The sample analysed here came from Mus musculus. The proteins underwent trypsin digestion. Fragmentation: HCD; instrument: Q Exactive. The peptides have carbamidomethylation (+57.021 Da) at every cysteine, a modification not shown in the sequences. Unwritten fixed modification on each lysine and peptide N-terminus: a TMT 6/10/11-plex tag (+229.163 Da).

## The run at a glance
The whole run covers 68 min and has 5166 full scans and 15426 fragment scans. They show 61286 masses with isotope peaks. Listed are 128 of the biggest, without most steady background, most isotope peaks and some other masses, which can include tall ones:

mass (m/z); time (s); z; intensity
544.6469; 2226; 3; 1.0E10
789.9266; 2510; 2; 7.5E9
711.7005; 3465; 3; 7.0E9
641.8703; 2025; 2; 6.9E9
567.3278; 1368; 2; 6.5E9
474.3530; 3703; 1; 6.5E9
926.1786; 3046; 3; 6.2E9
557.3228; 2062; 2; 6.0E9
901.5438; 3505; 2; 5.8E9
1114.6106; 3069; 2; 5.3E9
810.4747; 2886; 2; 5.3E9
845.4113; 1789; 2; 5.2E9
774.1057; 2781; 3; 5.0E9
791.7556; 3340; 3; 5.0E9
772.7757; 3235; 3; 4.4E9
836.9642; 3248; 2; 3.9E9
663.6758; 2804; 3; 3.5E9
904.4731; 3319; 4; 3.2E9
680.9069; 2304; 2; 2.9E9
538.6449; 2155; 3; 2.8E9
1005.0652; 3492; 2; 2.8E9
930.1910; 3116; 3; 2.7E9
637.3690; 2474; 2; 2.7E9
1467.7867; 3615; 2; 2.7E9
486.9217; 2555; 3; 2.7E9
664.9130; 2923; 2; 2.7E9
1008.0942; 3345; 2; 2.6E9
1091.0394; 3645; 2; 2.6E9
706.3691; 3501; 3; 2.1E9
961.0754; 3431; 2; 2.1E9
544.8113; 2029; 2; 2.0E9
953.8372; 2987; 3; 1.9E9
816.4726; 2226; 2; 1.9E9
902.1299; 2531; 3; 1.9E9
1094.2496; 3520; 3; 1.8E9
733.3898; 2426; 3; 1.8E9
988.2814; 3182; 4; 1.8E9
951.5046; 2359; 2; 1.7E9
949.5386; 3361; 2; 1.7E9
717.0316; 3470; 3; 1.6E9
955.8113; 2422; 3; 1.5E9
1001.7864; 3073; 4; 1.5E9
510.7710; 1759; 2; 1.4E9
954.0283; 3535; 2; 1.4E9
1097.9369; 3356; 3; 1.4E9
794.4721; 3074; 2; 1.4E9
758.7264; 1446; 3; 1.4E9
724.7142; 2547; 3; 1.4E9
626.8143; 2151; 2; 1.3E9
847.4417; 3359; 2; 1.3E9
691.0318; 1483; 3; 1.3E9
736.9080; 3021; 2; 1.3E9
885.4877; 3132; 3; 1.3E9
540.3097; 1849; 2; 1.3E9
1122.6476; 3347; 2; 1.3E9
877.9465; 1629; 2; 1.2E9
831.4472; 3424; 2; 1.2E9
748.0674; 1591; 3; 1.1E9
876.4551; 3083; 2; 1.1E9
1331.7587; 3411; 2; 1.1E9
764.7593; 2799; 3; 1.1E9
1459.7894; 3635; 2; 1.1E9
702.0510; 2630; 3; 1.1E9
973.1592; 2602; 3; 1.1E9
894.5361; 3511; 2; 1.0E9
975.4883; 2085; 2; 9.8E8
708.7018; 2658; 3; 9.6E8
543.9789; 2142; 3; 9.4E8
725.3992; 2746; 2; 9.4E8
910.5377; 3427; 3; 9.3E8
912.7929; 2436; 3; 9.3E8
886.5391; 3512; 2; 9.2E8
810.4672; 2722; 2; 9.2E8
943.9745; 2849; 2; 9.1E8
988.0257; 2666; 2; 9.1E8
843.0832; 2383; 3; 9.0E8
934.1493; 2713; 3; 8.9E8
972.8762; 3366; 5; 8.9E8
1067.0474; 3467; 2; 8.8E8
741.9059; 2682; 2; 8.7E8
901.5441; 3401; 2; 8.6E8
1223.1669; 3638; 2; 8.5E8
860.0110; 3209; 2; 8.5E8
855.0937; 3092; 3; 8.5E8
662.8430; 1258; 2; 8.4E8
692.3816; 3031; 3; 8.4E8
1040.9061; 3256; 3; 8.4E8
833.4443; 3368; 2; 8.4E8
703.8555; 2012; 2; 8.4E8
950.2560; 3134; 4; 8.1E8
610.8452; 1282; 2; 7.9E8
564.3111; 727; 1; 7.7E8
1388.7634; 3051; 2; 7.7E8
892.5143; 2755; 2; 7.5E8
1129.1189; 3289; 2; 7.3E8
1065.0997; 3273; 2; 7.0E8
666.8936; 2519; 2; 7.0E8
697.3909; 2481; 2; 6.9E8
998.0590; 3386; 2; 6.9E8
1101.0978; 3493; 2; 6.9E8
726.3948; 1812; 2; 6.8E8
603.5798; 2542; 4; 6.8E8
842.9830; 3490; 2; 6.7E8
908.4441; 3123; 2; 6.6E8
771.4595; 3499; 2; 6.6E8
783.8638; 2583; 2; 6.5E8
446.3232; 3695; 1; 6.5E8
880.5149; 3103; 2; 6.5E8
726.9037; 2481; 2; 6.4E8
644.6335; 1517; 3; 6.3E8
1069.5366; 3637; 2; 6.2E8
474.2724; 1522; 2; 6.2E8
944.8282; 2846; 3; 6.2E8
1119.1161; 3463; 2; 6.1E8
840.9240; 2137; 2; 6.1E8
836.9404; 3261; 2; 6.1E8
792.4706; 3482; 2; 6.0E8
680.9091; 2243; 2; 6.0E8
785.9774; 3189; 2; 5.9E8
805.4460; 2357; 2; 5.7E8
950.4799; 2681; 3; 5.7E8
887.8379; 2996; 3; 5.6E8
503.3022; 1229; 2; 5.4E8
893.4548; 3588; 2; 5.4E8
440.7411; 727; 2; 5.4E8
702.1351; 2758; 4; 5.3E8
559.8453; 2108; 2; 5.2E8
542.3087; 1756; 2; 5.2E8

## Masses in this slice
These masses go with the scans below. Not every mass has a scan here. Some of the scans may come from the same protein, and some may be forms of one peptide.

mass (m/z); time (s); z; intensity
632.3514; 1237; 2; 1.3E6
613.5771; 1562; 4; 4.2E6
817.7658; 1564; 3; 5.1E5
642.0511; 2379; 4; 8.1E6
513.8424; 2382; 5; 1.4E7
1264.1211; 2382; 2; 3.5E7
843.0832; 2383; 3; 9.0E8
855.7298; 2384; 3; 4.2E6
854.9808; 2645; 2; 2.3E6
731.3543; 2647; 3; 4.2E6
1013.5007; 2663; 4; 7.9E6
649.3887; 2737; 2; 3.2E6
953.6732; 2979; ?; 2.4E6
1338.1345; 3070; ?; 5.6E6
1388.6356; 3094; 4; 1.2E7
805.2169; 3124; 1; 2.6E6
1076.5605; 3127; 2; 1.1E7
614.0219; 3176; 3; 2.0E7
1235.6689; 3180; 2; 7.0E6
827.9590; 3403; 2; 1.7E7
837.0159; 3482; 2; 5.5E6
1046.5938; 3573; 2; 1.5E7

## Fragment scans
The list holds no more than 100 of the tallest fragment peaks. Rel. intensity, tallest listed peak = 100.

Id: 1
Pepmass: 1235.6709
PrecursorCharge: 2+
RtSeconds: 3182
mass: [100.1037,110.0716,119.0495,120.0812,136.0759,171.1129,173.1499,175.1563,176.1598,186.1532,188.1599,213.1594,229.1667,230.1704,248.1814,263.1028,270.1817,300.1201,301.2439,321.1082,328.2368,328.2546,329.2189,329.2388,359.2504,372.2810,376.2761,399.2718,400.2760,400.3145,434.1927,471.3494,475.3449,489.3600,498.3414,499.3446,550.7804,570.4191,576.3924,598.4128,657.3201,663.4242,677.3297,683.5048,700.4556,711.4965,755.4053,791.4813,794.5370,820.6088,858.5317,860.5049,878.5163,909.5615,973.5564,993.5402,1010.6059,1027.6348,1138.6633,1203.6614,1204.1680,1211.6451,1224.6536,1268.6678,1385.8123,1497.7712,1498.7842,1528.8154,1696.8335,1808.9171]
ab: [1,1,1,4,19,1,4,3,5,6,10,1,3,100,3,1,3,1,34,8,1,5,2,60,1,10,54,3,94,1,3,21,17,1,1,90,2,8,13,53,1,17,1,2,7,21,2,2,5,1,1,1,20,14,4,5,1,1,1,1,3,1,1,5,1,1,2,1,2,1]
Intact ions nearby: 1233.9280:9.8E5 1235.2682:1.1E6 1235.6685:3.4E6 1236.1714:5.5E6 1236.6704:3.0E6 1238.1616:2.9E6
Top candidate: VAVVLM[Oxidation]DTQGAFDSQSTVK [0.99]
Peak identities:
tag ion: 230.1704
b2: 400.2760
b3: 499.3446
b1: 329.2388
y1: 376.2761
b4: 598.4128
a1: 301.2439
b5: 711.4965
a3: 471.3494
y6: 878.5163
y2: 475.3449
y4: 663.4242
b7-CH4SO: 909.5615
y3: 576.3924
a2: 372.2810
a4: 570.4191
b6-CH4SO: 794.5370
y10: 1268.6678
y7: 993.5402
immonium F: 120.0812
b7: 973.5564
internal AVV: 270.1817
p-CH4SO²⁺+i: 1204.1680
a5: 683.5048
y12+i: 1498.7842
y5: 791.4813
y9: 1211.6451
y15-CH4SO: 1808.9171
b6: 858.5317
b9-CH4SO: 1138.6633
internal FD: 263.1028
internal VL: 213.1594
internal AV: 171.1129
p-CH4SO²⁺: 1203.6614
y6-H2O: 860.5049
y1-NH3: 359.2504
b13-CH4SO: 1528.8154
b8-CH4SO: 1010.6059
y12: 1497.7712

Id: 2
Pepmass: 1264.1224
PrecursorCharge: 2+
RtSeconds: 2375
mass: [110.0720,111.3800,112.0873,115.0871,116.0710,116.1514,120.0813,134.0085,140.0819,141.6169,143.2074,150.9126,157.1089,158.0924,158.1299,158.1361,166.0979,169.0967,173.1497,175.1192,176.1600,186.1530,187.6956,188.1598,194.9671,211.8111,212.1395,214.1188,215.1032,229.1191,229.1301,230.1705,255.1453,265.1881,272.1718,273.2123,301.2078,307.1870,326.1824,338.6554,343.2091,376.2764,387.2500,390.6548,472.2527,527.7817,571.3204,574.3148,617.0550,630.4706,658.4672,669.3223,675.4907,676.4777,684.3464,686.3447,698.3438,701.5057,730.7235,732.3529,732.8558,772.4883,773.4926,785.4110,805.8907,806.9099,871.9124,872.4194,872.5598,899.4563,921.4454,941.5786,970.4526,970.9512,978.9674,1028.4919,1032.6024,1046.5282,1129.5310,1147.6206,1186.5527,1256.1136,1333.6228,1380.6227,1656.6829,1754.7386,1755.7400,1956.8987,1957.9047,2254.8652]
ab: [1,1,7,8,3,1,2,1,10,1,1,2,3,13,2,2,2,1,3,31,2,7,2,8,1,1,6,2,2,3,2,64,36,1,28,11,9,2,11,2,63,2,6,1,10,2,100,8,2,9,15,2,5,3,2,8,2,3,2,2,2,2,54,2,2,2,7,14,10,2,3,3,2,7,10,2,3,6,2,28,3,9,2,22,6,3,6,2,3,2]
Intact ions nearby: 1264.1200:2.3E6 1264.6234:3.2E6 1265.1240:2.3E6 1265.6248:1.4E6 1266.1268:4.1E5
Top candidate: AKDVCDSCSFNVDVEAPR [0.99]
Peak identities:
y5: 571.3204
tag ion: 230.1705
y3: 343.2091
b3: 773.4926
y2-NH3: 255.1453
y1: 175.1192
y2: 272.1718
b6: 1147.6206
y12: 1380.6227
b2: 658.4672
b11²⁺+i: 872.4194
y1-NH3: 158.0924
y3-NH3: 326.1824
a1: 273.2123
y4: 472.2527
b13²⁺: 978.9674
b4: 872.5598
b1: 301.2078
a2: 630.4706
y6: 686.3447
b11²⁺: 871.9124
immonium R-NH3: 112.0873
y9: 1046.5282
b12²⁺: 921.4454
b5: 1032.6024
y1-H2O: 157.1089
b13+i: 1957.9047
internal VE: 229.1191
y15: 1754.7386
y8: 899.4563
b10-H2O²⁺: 805.8907
b13-NH3²⁺: 970.4526
b14²⁺: 1028.4919
b9-NH3²⁺: 732.8558
internal NV: 214.1188
b9-H2O²⁺: 732.3529
b13: 1956.8987
immonium F: 120.0813
internal DV: 215.1032
y6-NH3: 669.3223
y7: 785.4110
internal AP: 169.0967

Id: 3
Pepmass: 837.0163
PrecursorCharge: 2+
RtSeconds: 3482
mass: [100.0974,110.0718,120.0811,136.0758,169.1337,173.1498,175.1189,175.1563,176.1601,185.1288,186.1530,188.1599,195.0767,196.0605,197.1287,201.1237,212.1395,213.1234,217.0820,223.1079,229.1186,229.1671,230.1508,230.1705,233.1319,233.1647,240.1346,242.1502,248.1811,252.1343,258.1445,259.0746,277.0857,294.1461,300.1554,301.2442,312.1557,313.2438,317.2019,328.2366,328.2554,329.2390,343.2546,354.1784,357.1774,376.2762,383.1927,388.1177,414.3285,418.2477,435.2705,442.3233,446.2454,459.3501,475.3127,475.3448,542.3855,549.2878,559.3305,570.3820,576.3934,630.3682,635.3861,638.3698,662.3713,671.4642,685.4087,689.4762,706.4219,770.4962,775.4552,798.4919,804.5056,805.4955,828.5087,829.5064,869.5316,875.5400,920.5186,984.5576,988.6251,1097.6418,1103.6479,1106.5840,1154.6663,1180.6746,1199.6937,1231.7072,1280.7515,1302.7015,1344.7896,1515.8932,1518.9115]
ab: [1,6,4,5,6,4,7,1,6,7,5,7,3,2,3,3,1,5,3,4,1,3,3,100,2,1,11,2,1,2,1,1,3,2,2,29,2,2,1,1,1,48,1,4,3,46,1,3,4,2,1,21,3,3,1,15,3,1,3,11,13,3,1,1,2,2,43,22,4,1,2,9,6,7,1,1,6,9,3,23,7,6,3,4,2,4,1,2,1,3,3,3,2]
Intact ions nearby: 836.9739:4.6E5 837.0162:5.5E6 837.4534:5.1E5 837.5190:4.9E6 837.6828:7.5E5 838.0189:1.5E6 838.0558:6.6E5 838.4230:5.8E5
Top candidate: VLQDIADLTVK [0.99]
Peak identities:
tag ion: 230.1705
b1: 329.2390
y1: 376.2762
b4: 685.4087
a1: 301.2442
b7: 984.5576
y4: 689.4762
b2: 442.3233
y2: 475.3448
y3: 576.3934
b3: 570.3820
b5: 798.4919
y6: 875.5400
internal IA: 185.1288
y7: 988.6251
y5: 804.5056
b6: 869.5316
b8: 1097.6418
b9-H2O: 1180.6746
a2: 414.3285
y10: 1344.7896
internal TV: 201.1237
a3: 542.3855
y8: 1103.6479
internal LQD: 357.1774
internal LQ: 242.1502
y9: 1231.7072
y4-H2O: 671.4642
internal DIA: 300.1554
internal DI: 229.1186
a5: 770.4962
p-NH3²⁺: 828.5087

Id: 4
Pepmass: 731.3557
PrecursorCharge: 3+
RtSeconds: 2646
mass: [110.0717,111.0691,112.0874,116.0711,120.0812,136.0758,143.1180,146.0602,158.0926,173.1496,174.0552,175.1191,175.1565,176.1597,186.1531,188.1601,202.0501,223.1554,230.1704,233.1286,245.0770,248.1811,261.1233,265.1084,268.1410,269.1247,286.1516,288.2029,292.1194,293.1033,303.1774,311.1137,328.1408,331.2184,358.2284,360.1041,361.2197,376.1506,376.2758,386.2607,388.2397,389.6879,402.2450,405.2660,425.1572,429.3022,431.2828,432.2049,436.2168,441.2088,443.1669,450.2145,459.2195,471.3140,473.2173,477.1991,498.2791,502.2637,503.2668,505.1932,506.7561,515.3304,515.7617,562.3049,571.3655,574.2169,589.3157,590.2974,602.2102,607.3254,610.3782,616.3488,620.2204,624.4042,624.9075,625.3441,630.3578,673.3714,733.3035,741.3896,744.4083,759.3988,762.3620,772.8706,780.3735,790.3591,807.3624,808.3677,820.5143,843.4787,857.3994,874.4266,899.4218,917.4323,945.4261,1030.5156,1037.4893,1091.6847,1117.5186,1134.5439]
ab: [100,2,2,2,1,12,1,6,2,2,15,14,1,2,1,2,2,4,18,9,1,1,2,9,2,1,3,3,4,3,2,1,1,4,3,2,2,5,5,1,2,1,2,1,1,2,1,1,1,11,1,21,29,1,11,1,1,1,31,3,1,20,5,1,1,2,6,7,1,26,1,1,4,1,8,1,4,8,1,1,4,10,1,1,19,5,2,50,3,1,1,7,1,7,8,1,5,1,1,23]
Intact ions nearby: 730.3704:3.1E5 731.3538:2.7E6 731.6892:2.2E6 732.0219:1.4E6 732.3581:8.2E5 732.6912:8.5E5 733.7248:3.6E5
Top candidate: TGDSW[Dioxidation]HIPYDEDLVQR [0.90]
Peak identities:
immonium H: 110.0717
b5: 808.3677
b3: 503.2668
y9: 1134.5439
y4: 515.3304
a5: 780.3735
tag ion: 230.1704
y1: 175.1191
immonium Y: 136.0758
b6²⁺: 473.2173
y6: 759.3988
internal PY-CO: 233.1286
b6: 945.4261
a6: 917.4323
y7: 874.4266
b4: 590.2974
y8: 1037.4893
b5-H2O: 790.3591
internal PYD: 376.1506
internal PYDED: 620.2204
y5: 630.3578
b1: 331.2184
y2-NH3: 286.1516
internal PYDE: 505.1932
internal PY: 261.1233
y3: 402.2450
internal DED: 360.1041
y1-NH3: 158.0926
y2: 303.1774
b2: 388.2397
immonium R-NH3: 112.0874
internal PYDEDL: 733.3035
y6-H2O: 741.3896
internal DE: 245.0770
y9-NH3: 1117.5186
internal SW[Dioxidation]H: 443.1669
y7-NH3: 857.3994
a4: 562.3049
internal SW[Dioxidation]H-H2O: 425.1572

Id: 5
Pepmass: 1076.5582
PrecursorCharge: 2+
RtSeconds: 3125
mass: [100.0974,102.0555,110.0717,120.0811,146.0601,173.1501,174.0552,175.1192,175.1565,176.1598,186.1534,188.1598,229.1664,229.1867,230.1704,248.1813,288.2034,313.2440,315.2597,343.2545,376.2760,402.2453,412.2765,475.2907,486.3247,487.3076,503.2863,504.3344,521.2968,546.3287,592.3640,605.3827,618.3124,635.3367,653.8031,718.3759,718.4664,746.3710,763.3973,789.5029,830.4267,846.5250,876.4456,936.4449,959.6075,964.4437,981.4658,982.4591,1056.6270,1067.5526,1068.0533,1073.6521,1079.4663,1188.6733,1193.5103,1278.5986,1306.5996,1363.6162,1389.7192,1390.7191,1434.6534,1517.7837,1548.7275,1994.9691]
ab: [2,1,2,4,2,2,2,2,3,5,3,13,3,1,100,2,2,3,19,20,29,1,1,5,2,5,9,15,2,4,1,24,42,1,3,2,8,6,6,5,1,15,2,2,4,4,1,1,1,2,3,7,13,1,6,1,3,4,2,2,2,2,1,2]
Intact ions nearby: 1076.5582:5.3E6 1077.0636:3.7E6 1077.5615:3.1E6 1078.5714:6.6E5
Top candidate: ICDQW[Dioxidation]DNLGALTQK [0.90]
Peak identities:
tag ion: 230.1704
b3: 618.3124
y1: 376.2760
y3: 605.3827
b1: 343.2545
a1: 315.2597
y6: 846.5250
y2: 504.3344
b6: 1079.4663
b2: 503.2863
y4: 718.4664
y8: 1073.6521
b4: 746.3710
b7: 1193.5103
a2: 475.2907
y5: 789.5029
y2-NH3: 487.3076
y7: 959.6075
b5: 964.4437
b9: 1363.6162
p-NH3²⁺: 1068.0533
b8: 1306.5996
b10: 1434.6534
y11-NH3: 1517.7837
y10-NH3+i: 1390.7191
y10-NH3: 1389.7192
y2-H2O: 486.3247
a4: 718.3759
a5: 936.4449
p-H2O²⁺: 1067.5526
y8-NH3: 1056.6270
a8: 1278.5986
y9: 1188.6733

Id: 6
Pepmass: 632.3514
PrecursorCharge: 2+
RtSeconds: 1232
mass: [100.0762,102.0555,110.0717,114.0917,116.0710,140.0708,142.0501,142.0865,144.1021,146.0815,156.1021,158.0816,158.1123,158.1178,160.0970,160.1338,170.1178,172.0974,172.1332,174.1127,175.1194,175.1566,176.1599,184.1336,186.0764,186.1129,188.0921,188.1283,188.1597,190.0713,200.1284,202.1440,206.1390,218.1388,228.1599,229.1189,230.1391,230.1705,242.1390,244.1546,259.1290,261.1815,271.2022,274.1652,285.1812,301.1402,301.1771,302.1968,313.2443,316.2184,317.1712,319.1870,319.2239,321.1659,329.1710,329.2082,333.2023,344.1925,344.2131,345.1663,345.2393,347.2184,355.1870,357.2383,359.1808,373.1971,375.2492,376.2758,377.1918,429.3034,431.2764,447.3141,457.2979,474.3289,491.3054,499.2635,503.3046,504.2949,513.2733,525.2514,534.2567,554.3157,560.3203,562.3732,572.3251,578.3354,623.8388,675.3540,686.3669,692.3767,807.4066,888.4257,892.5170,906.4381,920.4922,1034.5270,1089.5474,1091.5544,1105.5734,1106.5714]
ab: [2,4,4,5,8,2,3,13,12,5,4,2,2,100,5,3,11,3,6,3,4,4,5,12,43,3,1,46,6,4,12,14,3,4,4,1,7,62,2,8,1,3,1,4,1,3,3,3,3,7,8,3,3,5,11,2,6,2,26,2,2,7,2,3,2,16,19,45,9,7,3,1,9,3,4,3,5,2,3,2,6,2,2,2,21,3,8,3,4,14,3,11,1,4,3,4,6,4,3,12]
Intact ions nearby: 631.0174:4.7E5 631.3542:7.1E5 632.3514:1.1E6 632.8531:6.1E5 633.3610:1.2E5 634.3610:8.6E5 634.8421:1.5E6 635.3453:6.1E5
Top candidate: NIDNSDK [0.99]
Peak identities:
tag ion: 230.1705
y1: 376.2758
b1: 344.2131
b3: 572.3251
y4: 692.3767
b6: 888.4257
b2: 457.2979
p-NH3²⁺: 623.8388
a2: 429.3034
a1: 316.2184
b4: 686.3669
y2: 491.3054
y5: 807.4066
y6: 920.4922
y4-NH3: 675.3540
y3: 578.3354
b3-H2O: 554.3157
y3-H2O: 560.3203

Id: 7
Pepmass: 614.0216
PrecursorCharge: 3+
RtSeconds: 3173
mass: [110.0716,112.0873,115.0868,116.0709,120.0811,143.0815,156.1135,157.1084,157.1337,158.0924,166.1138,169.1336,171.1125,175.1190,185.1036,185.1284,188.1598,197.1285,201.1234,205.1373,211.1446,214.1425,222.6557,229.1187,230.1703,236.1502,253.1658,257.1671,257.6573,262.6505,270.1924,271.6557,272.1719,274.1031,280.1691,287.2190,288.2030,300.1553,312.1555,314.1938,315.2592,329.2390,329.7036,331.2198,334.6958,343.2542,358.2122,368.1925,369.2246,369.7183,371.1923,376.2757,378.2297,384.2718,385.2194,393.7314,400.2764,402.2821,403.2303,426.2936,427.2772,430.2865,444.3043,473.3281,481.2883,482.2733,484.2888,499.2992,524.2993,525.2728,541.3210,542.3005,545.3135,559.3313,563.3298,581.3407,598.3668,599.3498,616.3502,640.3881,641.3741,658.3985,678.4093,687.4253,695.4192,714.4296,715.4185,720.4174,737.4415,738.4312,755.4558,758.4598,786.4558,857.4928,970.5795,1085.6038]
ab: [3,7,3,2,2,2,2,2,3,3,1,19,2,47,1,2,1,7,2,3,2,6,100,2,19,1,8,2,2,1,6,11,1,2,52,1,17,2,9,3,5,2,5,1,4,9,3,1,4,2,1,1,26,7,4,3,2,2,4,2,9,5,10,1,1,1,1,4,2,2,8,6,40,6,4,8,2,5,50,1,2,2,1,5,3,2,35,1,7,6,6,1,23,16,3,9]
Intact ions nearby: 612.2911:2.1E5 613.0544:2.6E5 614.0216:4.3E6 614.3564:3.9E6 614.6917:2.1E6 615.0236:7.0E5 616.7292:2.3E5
Top candidate: ISDAVAALDPVDLRR [0.99]
Peak identities:
y3²⁺: 222.6557
y4²⁺: 280.1691
b4: 616.3502
y1: 175.1190
b3: 545.3135
b5: 715.4185
y6²⁺: 378.2297
b6: 786.4558
internal PV-CO: 169.1336
tag ion: 230.1703
b7: 857.4928
y4-NH3²⁺: 271.6557
y3: 444.3043
internal DPV: 312.1555
y3-NH3: 427.2772
b1: 343.2542
b9: 1085.6038
internal PVDLR: 581.3407
y4-H2O: 541.3210
y6-H2O: 737.4415
immonium R-NH3: 112.0873
internal PV: 197.1285
y3-NH3²⁺: 214.1425
y6-NH3: 738.4312
y4: 559.3313
y6: 755.4558
y4-NH3: 542.3005
internal LR: 270.1924
a1: 315.2592
y5²⁺: 329.7036
b2: 430.2865
a5: 687.4253
y6-H2O²⁺: 369.2246
internal DLR: 385.2194
y1-NH3: 158.0924
y2-NH3: 314.1938
internal AL-CO: 157.1337
internal AA-CO: 115.0868
b8: 970.5795
internal LD-CO: 201.1234
internal AL: 185.1284
y1-H2O: 157.1084
y3-H2O: 426.2936
internal SDA: 274.1031
y5-NH3: 641.3741
internal LD: 229.1187
y6-NH3²⁺: 369.7183
y5: 658.3985
internal AA: 143.0815
internal AV: 171.1125
internal ALD: 300.1553
internal AALD: 371.1923
y2²⁺: 166.1138
y5-H2O: 640.3881
a6: 758.4598
y2: 331.2198
internal VDLR: 484.2888

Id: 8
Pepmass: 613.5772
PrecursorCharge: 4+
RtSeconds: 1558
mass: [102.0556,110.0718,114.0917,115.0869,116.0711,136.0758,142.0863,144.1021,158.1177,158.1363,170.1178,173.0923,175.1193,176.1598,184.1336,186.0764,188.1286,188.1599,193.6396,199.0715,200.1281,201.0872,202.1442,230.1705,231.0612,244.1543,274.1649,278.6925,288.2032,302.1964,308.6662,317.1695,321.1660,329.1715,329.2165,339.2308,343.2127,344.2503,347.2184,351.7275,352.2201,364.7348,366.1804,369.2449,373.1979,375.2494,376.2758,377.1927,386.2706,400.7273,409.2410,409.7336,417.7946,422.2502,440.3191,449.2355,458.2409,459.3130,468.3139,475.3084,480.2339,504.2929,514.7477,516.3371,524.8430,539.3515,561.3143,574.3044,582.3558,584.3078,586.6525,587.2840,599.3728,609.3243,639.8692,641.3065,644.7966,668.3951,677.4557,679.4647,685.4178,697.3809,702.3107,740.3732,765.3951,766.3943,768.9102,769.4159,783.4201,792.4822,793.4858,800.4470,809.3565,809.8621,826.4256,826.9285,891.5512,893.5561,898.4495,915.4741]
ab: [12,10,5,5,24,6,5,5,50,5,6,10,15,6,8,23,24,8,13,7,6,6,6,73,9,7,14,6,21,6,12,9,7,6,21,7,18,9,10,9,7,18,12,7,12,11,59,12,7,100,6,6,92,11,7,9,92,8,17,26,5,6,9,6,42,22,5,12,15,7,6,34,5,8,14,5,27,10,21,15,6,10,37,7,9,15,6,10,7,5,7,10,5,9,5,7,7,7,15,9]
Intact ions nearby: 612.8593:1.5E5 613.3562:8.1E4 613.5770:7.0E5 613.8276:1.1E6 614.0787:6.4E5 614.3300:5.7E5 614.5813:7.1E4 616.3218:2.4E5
Top candidate: RVAEDDE[Methyl]DDDVDTKK [0.85]; RVAEDDED[Methyl]DDVDTKK [0.05]
The fragments leave the site open.
Peak identities under the best match:
b5²⁺: 400.7273
y3²⁺: 417.7946
b6²⁺: 458.2409
tag ion: 230.1705
y1: 376.2758
y5²⁺: 524.8430
b10²⁺: 702.3107
b8²⁺: 587.2840
b9²⁺: 644.7966
y4²⁺: 475.3084
b3-NH3: 539.3515
b4²⁺: 343.2127
b2-NH3: 468.3139
b6-NH3: 898.4495
y6²⁺: 582.3558
y7²⁺: 639.8692
b1²⁺: 193.6396
immonium E: 102.0556
b5: 800.4470
internal AE-CO: 173.0923
y8²⁺: 697.3809
b4-NH3: 668.3951
y9²⁺+i: 769.4159
b6: 915.4741
b12²⁺+i: 809.8621
internal DD: 231.0612
b6-H2O²⁺: 449.2355
p-NH3⁴⁺: 609.3243
internal TK: 459.3130
b5-NH3: 783.4201
y10²⁺+i: 826.9285
b1: 386.2706
b3²⁺: 278.6925
y9²⁺: 768.9102
b4: 685.4178
internal AE: 201.0872
y10²⁺: 826.4256
b12²⁺: 809.3565

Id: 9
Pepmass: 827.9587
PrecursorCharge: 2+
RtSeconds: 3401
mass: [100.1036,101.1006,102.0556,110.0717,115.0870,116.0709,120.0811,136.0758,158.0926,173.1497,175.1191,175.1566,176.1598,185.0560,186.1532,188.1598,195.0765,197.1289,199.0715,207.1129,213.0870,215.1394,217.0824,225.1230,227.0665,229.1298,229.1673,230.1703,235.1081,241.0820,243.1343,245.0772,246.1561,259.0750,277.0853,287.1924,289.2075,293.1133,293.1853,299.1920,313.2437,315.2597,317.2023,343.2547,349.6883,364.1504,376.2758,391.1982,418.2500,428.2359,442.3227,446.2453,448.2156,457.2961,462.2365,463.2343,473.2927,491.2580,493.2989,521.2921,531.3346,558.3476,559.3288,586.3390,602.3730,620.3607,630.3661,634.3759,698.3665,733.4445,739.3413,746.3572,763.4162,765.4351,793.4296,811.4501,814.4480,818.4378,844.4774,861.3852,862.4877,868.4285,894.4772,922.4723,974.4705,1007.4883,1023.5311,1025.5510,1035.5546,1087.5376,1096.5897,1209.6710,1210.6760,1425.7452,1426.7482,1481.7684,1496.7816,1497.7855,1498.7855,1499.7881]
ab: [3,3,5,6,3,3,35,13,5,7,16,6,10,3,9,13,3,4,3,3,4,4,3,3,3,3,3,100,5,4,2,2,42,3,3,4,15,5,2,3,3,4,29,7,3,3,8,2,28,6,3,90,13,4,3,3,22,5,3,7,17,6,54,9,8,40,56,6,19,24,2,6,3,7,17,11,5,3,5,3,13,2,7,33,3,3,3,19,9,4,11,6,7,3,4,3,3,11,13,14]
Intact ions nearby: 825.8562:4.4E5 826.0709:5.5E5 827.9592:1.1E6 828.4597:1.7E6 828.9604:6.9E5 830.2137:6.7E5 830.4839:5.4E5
Top candidate: SELAYEIFD[Dehydrated]K [0.90]
Peak identities:
tag ion: 230.1703
b2: 446.2453
b4: 630.3661
b3: 559.3288
y3: 620.3607
immonium F: 120.0811
b6: 922.4723
b1: 317.2023
a2: 418.2500
y4: 733.4445
y2: 473.2927
y6: 1025.5510
b5: 793.4296
a3: 531.3346
a1: 289.2075
y5: 862.4877
immonium Y: 136.0758
y7: 1096.5897
b7: 1035.5546
y1: 376.2758
a4: 602.3730
a5: 765.4351
y8+i: 1210.6760
a6: 894.4772
b2-H2O: 428.2359
y8: 1209.6710
y5-H2O: 844.4774
immonium E: 102.0556
internal YE: 293.1133
internal AY: 235.1081
internal EL-CO: 215.1394
internal AYE: 364.1504
internal AY-CO: 207.1129
internal EL-H2O: 225.1230
internal EL: 243.1343

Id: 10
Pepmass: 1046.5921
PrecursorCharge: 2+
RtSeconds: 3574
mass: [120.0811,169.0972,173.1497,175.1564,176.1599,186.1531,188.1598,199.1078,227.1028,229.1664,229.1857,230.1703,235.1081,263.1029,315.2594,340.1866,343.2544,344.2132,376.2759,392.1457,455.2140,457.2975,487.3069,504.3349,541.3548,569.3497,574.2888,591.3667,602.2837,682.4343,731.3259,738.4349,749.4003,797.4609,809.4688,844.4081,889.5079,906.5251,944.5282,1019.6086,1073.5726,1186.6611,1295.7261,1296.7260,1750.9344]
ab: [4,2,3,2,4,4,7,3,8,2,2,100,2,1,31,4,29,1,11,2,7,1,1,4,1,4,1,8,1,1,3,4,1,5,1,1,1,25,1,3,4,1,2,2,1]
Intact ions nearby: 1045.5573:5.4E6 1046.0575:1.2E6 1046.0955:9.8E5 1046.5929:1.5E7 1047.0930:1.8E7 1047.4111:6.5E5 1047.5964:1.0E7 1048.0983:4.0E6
Top candidate: IPELDFEIPAFSQK [0.99]
Peak identities:
tag ion: 230.1703
a1: 315.2594
b1: 343.2544
y6: 906.5251
y1: 376.2759
y3: 591.3667
internal PE: 227.1028
internal PELD: 455.2140
b5: 797.4609
y2: 504.3349
internal PEL: 340.1866
b7: 1073.5726
b3: 569.3497
immonium F: 120.0811
y4: 738.4349
y7: 1019.6086
internal PELDFE: 731.3259
internal PE-CO: 199.1078
internal FS: 235.1081
y9+i: 1296.7260
internal PA: 169.0972
internal DFE: 392.1457
y9: 1295.7261
y5: 809.4688
internal DF: 263.1029
internal PELDF: 602.2837
y2-NH3: 487.3069
b8: 1186.6611
a3: 541.3548
b6: 944.5282
b4: 682.4343

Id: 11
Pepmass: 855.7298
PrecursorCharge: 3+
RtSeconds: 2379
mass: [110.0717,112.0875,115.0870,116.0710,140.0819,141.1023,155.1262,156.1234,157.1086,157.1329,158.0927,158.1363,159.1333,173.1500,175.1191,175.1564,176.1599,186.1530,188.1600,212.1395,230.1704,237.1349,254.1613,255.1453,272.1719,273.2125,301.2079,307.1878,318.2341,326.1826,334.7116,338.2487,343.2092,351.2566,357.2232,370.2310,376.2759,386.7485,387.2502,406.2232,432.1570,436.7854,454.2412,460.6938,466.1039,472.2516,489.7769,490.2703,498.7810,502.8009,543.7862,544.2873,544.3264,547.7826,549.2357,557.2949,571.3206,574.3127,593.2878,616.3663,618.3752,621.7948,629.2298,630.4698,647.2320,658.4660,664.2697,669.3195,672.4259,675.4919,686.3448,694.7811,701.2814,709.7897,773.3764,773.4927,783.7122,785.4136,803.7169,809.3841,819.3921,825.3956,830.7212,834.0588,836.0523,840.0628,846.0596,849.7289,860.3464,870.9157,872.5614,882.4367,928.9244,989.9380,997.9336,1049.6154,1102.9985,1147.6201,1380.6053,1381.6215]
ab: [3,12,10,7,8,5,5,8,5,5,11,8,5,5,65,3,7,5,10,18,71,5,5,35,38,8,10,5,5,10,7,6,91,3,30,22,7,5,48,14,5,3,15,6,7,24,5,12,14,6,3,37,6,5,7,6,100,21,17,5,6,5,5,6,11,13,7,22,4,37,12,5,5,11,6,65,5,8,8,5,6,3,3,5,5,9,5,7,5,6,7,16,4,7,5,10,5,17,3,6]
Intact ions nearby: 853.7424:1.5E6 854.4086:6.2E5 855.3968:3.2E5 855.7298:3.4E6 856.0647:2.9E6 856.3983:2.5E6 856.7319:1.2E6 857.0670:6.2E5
Top candidate: no reliable match

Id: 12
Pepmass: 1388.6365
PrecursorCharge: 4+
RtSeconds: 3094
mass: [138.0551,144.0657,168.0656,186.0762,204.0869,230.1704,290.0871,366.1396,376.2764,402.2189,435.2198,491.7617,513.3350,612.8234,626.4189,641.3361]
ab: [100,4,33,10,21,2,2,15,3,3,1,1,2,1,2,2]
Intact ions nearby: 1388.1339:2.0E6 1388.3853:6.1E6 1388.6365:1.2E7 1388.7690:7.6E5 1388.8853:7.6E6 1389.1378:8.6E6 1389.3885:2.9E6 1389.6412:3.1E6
Top candidate: no peptide assigned

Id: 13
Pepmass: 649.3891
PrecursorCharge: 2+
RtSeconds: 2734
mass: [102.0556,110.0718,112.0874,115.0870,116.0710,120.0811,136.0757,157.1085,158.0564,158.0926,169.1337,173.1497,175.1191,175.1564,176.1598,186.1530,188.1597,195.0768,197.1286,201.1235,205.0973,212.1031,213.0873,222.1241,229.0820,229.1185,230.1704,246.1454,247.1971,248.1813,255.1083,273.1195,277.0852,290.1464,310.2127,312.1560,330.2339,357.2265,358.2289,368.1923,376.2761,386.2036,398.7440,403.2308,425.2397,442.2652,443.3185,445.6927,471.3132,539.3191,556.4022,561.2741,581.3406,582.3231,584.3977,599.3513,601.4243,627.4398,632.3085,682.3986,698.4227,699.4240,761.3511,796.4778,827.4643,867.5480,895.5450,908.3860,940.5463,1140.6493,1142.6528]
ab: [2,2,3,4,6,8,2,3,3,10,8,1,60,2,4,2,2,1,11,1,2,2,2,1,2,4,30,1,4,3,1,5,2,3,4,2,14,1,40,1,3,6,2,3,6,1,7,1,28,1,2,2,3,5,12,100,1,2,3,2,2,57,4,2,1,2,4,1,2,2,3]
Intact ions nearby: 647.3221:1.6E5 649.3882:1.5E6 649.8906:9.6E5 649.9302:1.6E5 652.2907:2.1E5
Top candidate: VAALDPVLDR [0.65]; VAALDPVDLR [0.05]
These differ by one swap of neighbours.
Peak identities under the best match:
y5: 599.3513
y1: 175.1191
b5: 699.4240
tag ion: 230.1704
b3: 471.3132
b4: 584.3977
internal PV: 197.1286
y1-NH3: 158.0926
internal PV-CO: 169.1337
a3: 443.3185
y3-NH3: 386.2036
internal LDPV: 425.2397
y5-NH3: 582.3231
y2-NH3: 273.1195
internal PVL: 310.2127
b7: 895.5450
internal LD: 229.1185
immonium R-NH3: 112.0874
y5-H2O: 581.3406
y1-H2O: 157.1085
y3: 403.2308
y2: 290.1464
internal DPV: 312.1560
a4: 556.4022
a7: 867.5480
internal DP: 213.0873
b6: 796.4778
internal LD-CO: 201.1235
y7: 827.4643

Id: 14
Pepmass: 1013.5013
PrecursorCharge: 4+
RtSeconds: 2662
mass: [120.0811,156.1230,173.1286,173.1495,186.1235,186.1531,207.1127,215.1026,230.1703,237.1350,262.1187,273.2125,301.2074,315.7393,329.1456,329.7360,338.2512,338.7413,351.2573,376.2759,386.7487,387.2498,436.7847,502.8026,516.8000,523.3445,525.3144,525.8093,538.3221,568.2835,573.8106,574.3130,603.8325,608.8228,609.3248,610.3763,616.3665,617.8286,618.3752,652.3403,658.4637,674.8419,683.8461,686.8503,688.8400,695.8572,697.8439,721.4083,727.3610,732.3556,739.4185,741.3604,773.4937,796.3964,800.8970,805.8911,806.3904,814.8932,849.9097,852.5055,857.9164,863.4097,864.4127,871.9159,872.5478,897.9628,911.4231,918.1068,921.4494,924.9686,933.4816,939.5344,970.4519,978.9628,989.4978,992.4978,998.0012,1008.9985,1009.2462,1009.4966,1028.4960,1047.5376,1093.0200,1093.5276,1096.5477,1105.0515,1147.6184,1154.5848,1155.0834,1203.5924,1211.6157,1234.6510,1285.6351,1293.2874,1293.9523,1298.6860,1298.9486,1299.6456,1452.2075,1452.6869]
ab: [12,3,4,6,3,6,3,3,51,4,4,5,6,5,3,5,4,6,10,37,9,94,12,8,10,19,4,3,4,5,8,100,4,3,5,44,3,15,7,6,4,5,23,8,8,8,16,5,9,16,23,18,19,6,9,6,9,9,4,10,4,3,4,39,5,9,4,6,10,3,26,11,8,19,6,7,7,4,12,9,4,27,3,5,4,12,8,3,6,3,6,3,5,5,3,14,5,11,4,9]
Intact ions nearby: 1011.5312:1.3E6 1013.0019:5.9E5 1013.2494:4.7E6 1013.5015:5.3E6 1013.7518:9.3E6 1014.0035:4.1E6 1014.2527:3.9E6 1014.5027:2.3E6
Top candidate: AKDVCDSCSFNVDVEAPRQDSSGQSLESFK at M+1 [0.99]
Peak identities:
b6²⁺: 574.3130
b3²⁺: 387.2498
tag ion: 230.1703
y3: 610.3763
b11²⁺: 871.9159
y1: 376.2759
y17²⁺: 1047.5376
y15²⁺: 933.4816
y4: 739.4185
b3: 773.4937
b13²⁺: 978.9628
y2: 523.3445
b9²⁺: 741.3604
b8²⁺: 697.8439
b9-H2O²⁺: 732.3556
b7²⁺: 617.8286
y10: 1298.6860
b4²⁺: 436.7847
p-NH3⁴⁺+i: 1009.2462
immonium F: 120.0811
y18²⁺: 1105.0515
y6: 939.5344
b5²⁺: 516.8000
y5: 852.5055
b12²⁺: 921.4494
y14²⁺: 897.9628
p-NH3⁴⁺+2i: 1009.4966
b10²⁺: 814.8932
b10-H2O²⁺+i: 806.3904
b8-H2O²⁺: 688.8400
b6: 1147.6184
b13-NH3²⁺: 970.4519
y16²⁺: 998.0012
b10-H2O²⁺: 805.8911
y19²⁺+i: 1155.0834
b1: 301.2074
y20²⁺: 1211.6157
y16-NH3²⁺: 989.4978
b20³⁺: 918.1068
y4-H2O: 721.4083
b7-H2O²⁺+i: 609.3248
b15²⁺+i: 1093.5276
a1: 273.2125
b2²⁺: 329.7360
b14²⁺: 1028.4960
p-NH3⁴⁺: 1008.9985
internal FN: 262.1187
b2: 658.4637
y19²⁺: 1154.5848
b7-H2O²⁺: 608.8228
internal NVD: 329.1456
b15²⁺: 1093.0200
b7: 1234.6510
y15-NH3²⁺: 924.9686
internal DV: 215.1026
b11-NH3²⁺: 863.4097

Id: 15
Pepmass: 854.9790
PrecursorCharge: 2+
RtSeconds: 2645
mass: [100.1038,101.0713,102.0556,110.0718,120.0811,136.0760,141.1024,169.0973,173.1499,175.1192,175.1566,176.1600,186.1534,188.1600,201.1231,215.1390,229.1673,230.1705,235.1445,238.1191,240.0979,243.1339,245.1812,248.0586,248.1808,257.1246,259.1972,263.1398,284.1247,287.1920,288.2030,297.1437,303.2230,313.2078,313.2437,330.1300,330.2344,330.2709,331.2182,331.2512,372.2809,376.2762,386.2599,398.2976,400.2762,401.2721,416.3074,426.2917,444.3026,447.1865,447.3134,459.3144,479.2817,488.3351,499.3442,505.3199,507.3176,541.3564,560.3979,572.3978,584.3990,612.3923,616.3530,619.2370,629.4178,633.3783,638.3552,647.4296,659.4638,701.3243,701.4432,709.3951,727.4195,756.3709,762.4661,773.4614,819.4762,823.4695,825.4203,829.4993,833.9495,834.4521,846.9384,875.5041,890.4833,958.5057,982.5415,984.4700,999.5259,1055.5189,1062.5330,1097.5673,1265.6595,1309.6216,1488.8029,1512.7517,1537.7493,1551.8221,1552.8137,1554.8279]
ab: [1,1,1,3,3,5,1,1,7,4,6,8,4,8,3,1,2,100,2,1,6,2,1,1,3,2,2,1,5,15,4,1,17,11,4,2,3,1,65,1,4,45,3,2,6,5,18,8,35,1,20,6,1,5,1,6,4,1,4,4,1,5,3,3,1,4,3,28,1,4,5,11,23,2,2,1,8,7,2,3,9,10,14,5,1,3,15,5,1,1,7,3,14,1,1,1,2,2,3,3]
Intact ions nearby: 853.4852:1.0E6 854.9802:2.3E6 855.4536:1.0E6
Top candidate: TLPADYGDSLAK [0.99]
Peak identities:
tag ion: 230.1705
b1: 331.2182
y1: 376.2762
b2: 444.3026
y4: 647.4296
b5: 727.4195
y2: 447.3134
a2: 416.3074
a1: 303.2230
y7: 982.5415
y10: 1265.6595
b2-H2O: 426.2917
y6: 819.4762
b8: 1062.5330
internal PAD: 284.1247
immonium Y: 136.0760
b4: 612.3923
y3: 560.3979
y8: 1097.5673
internal PADYGD: 619.2370
internal SL: 201.1231
b6: 890.4833
internal PA-CO: 141.1024
y4-H2O: 629.4178
a4: 584.3990
internal PADY: 447.1865
internal PA: 169.0973
b3: 541.3564

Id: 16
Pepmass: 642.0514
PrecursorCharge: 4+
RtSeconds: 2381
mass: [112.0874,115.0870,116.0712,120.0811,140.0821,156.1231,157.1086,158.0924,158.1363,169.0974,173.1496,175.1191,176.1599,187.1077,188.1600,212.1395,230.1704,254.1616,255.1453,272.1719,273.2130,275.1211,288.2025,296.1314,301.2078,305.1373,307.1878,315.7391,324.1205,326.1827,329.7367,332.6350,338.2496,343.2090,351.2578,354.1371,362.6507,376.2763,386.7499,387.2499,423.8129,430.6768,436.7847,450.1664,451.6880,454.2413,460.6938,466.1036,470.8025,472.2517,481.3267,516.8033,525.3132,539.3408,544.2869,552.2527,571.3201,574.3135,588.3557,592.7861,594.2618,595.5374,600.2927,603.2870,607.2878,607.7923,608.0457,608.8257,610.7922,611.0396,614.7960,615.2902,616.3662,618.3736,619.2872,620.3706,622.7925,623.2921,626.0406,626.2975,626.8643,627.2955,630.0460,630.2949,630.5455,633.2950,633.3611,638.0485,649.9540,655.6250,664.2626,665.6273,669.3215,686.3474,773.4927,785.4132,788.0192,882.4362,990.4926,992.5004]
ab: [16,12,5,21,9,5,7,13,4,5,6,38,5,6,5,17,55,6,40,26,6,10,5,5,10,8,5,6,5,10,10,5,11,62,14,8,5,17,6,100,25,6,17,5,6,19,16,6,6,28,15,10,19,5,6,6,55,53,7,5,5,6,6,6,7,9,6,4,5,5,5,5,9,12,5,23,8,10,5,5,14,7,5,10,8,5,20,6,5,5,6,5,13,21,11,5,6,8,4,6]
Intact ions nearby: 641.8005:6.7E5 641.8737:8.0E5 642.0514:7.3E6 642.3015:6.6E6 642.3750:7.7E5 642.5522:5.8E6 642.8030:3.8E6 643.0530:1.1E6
Compared with scan 2, this peptide measures about 37.95 Da heavier. Recurring here: that scan's b1, b3, y1, y2, y3, y4 and y5.
Top candidate: AKDVCDSCSFNVDVEAPR plus a calcium ion in place of two protons (+37.947 Da), site not determined [0.90]
Peak identities:
b3²⁺: 387.2499
y3: 343.2090
y5: 571.3201
tag ion: 230.1704
b6²⁺: 574.3135
y2-NH3: 255.1453
y1: 175.1191
y4: 472.2517
y2: 272.1719
immonium F: 120.0811
y4-H2O: 454.2413
b4²⁺: 436.7847
y8-NH3²⁺: 460.6938
immonium R-NH3: 112.0874
y1-NH3: 158.0924
b3: 773.4927
y3-NH3: 326.1827
b2²⁺: 329.7367
b1: 301.2078
b5²⁺: 516.8033
y6-NH3²⁺: 354.1371
y1-H2O: 157.1086
a1: 273.2130
y2-H2O: 254.1616
internal AP: 169.0974
y6²⁺: 362.6507
b7-H2O²⁺: 608.8257

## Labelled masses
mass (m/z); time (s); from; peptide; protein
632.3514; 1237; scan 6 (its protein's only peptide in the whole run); NIDNSDK; Bag2 (rests on one peptide)
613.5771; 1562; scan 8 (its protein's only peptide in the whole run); RVAEDDE[Methyl]DDDVDTKK (site uncertain); Ptma (rests on one peptide)
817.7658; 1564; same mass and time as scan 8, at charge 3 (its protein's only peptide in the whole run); RVAEDDE[Methyl]DDDVDTKK (site uncertain); Ptma (rests on one peptide)
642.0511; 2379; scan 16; AKDVCDSCSFNVDVEAPR with a calcium ion in place of two protons (+37.947 Da); the site is not settled; Mybpc2
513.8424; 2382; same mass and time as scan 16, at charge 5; AKDVCDSCSFNVDVEAPR with a calcium ion in place of two protons (+37.947 Da) (unlocalised); Mybpc2
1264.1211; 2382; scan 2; AKDVCDSCSFNVDVEAPR; Mybpc2
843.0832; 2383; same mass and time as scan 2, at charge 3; AKDVCDSCSFNVDVEAPR; Mybpc2
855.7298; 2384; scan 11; not assigned; -
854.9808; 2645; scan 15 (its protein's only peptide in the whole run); TLPADYGDSLAK; Ubp1 (rests on one peptide)
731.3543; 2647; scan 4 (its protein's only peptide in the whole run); TGDSW[Dioxidation]HIPYDEDLVQR; Prorp (rests on one peptide)
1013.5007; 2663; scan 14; AKDVCDSCSFNVDVEAPRQDSSGQSLESFK at M+1; Mybpc2
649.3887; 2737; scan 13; VAALDPVLDR (uncertain); -
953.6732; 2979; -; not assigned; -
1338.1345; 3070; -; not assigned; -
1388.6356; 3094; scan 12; not assigned; -
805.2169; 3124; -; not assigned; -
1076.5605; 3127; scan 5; ICDQW[Dioxidation]DNLGALTQK; Actn1
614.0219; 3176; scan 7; ISDAVAALDPVDLRR; Myom2
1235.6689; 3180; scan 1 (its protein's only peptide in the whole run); VAVVLM[Oxidation]DTQGAFDSQSTVK; Atl3 (rests on one peptide)
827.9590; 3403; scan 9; SELAYEIFD[Dehydrated]K; Myom2
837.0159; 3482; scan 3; VLQDIADLTVK; Mybpc2
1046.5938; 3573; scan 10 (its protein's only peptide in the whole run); IPELDFEIPAFSQK; Zpr1 (rests on one peptide)

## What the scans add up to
- Scans 2, 3, 14 and 16: 3 peptides of Myosin-binding protein C, fast-type (Mybpc2, Q5XKE0). These scans cover residues 136-165 and 436-446 of its 1136 residues.
- Scans 7 and 9: 2 peptides of Myomesin 2 (Myom2, Q14BI5). These scans cover residues 471-485 and 1020-1029 of its 1463 residues.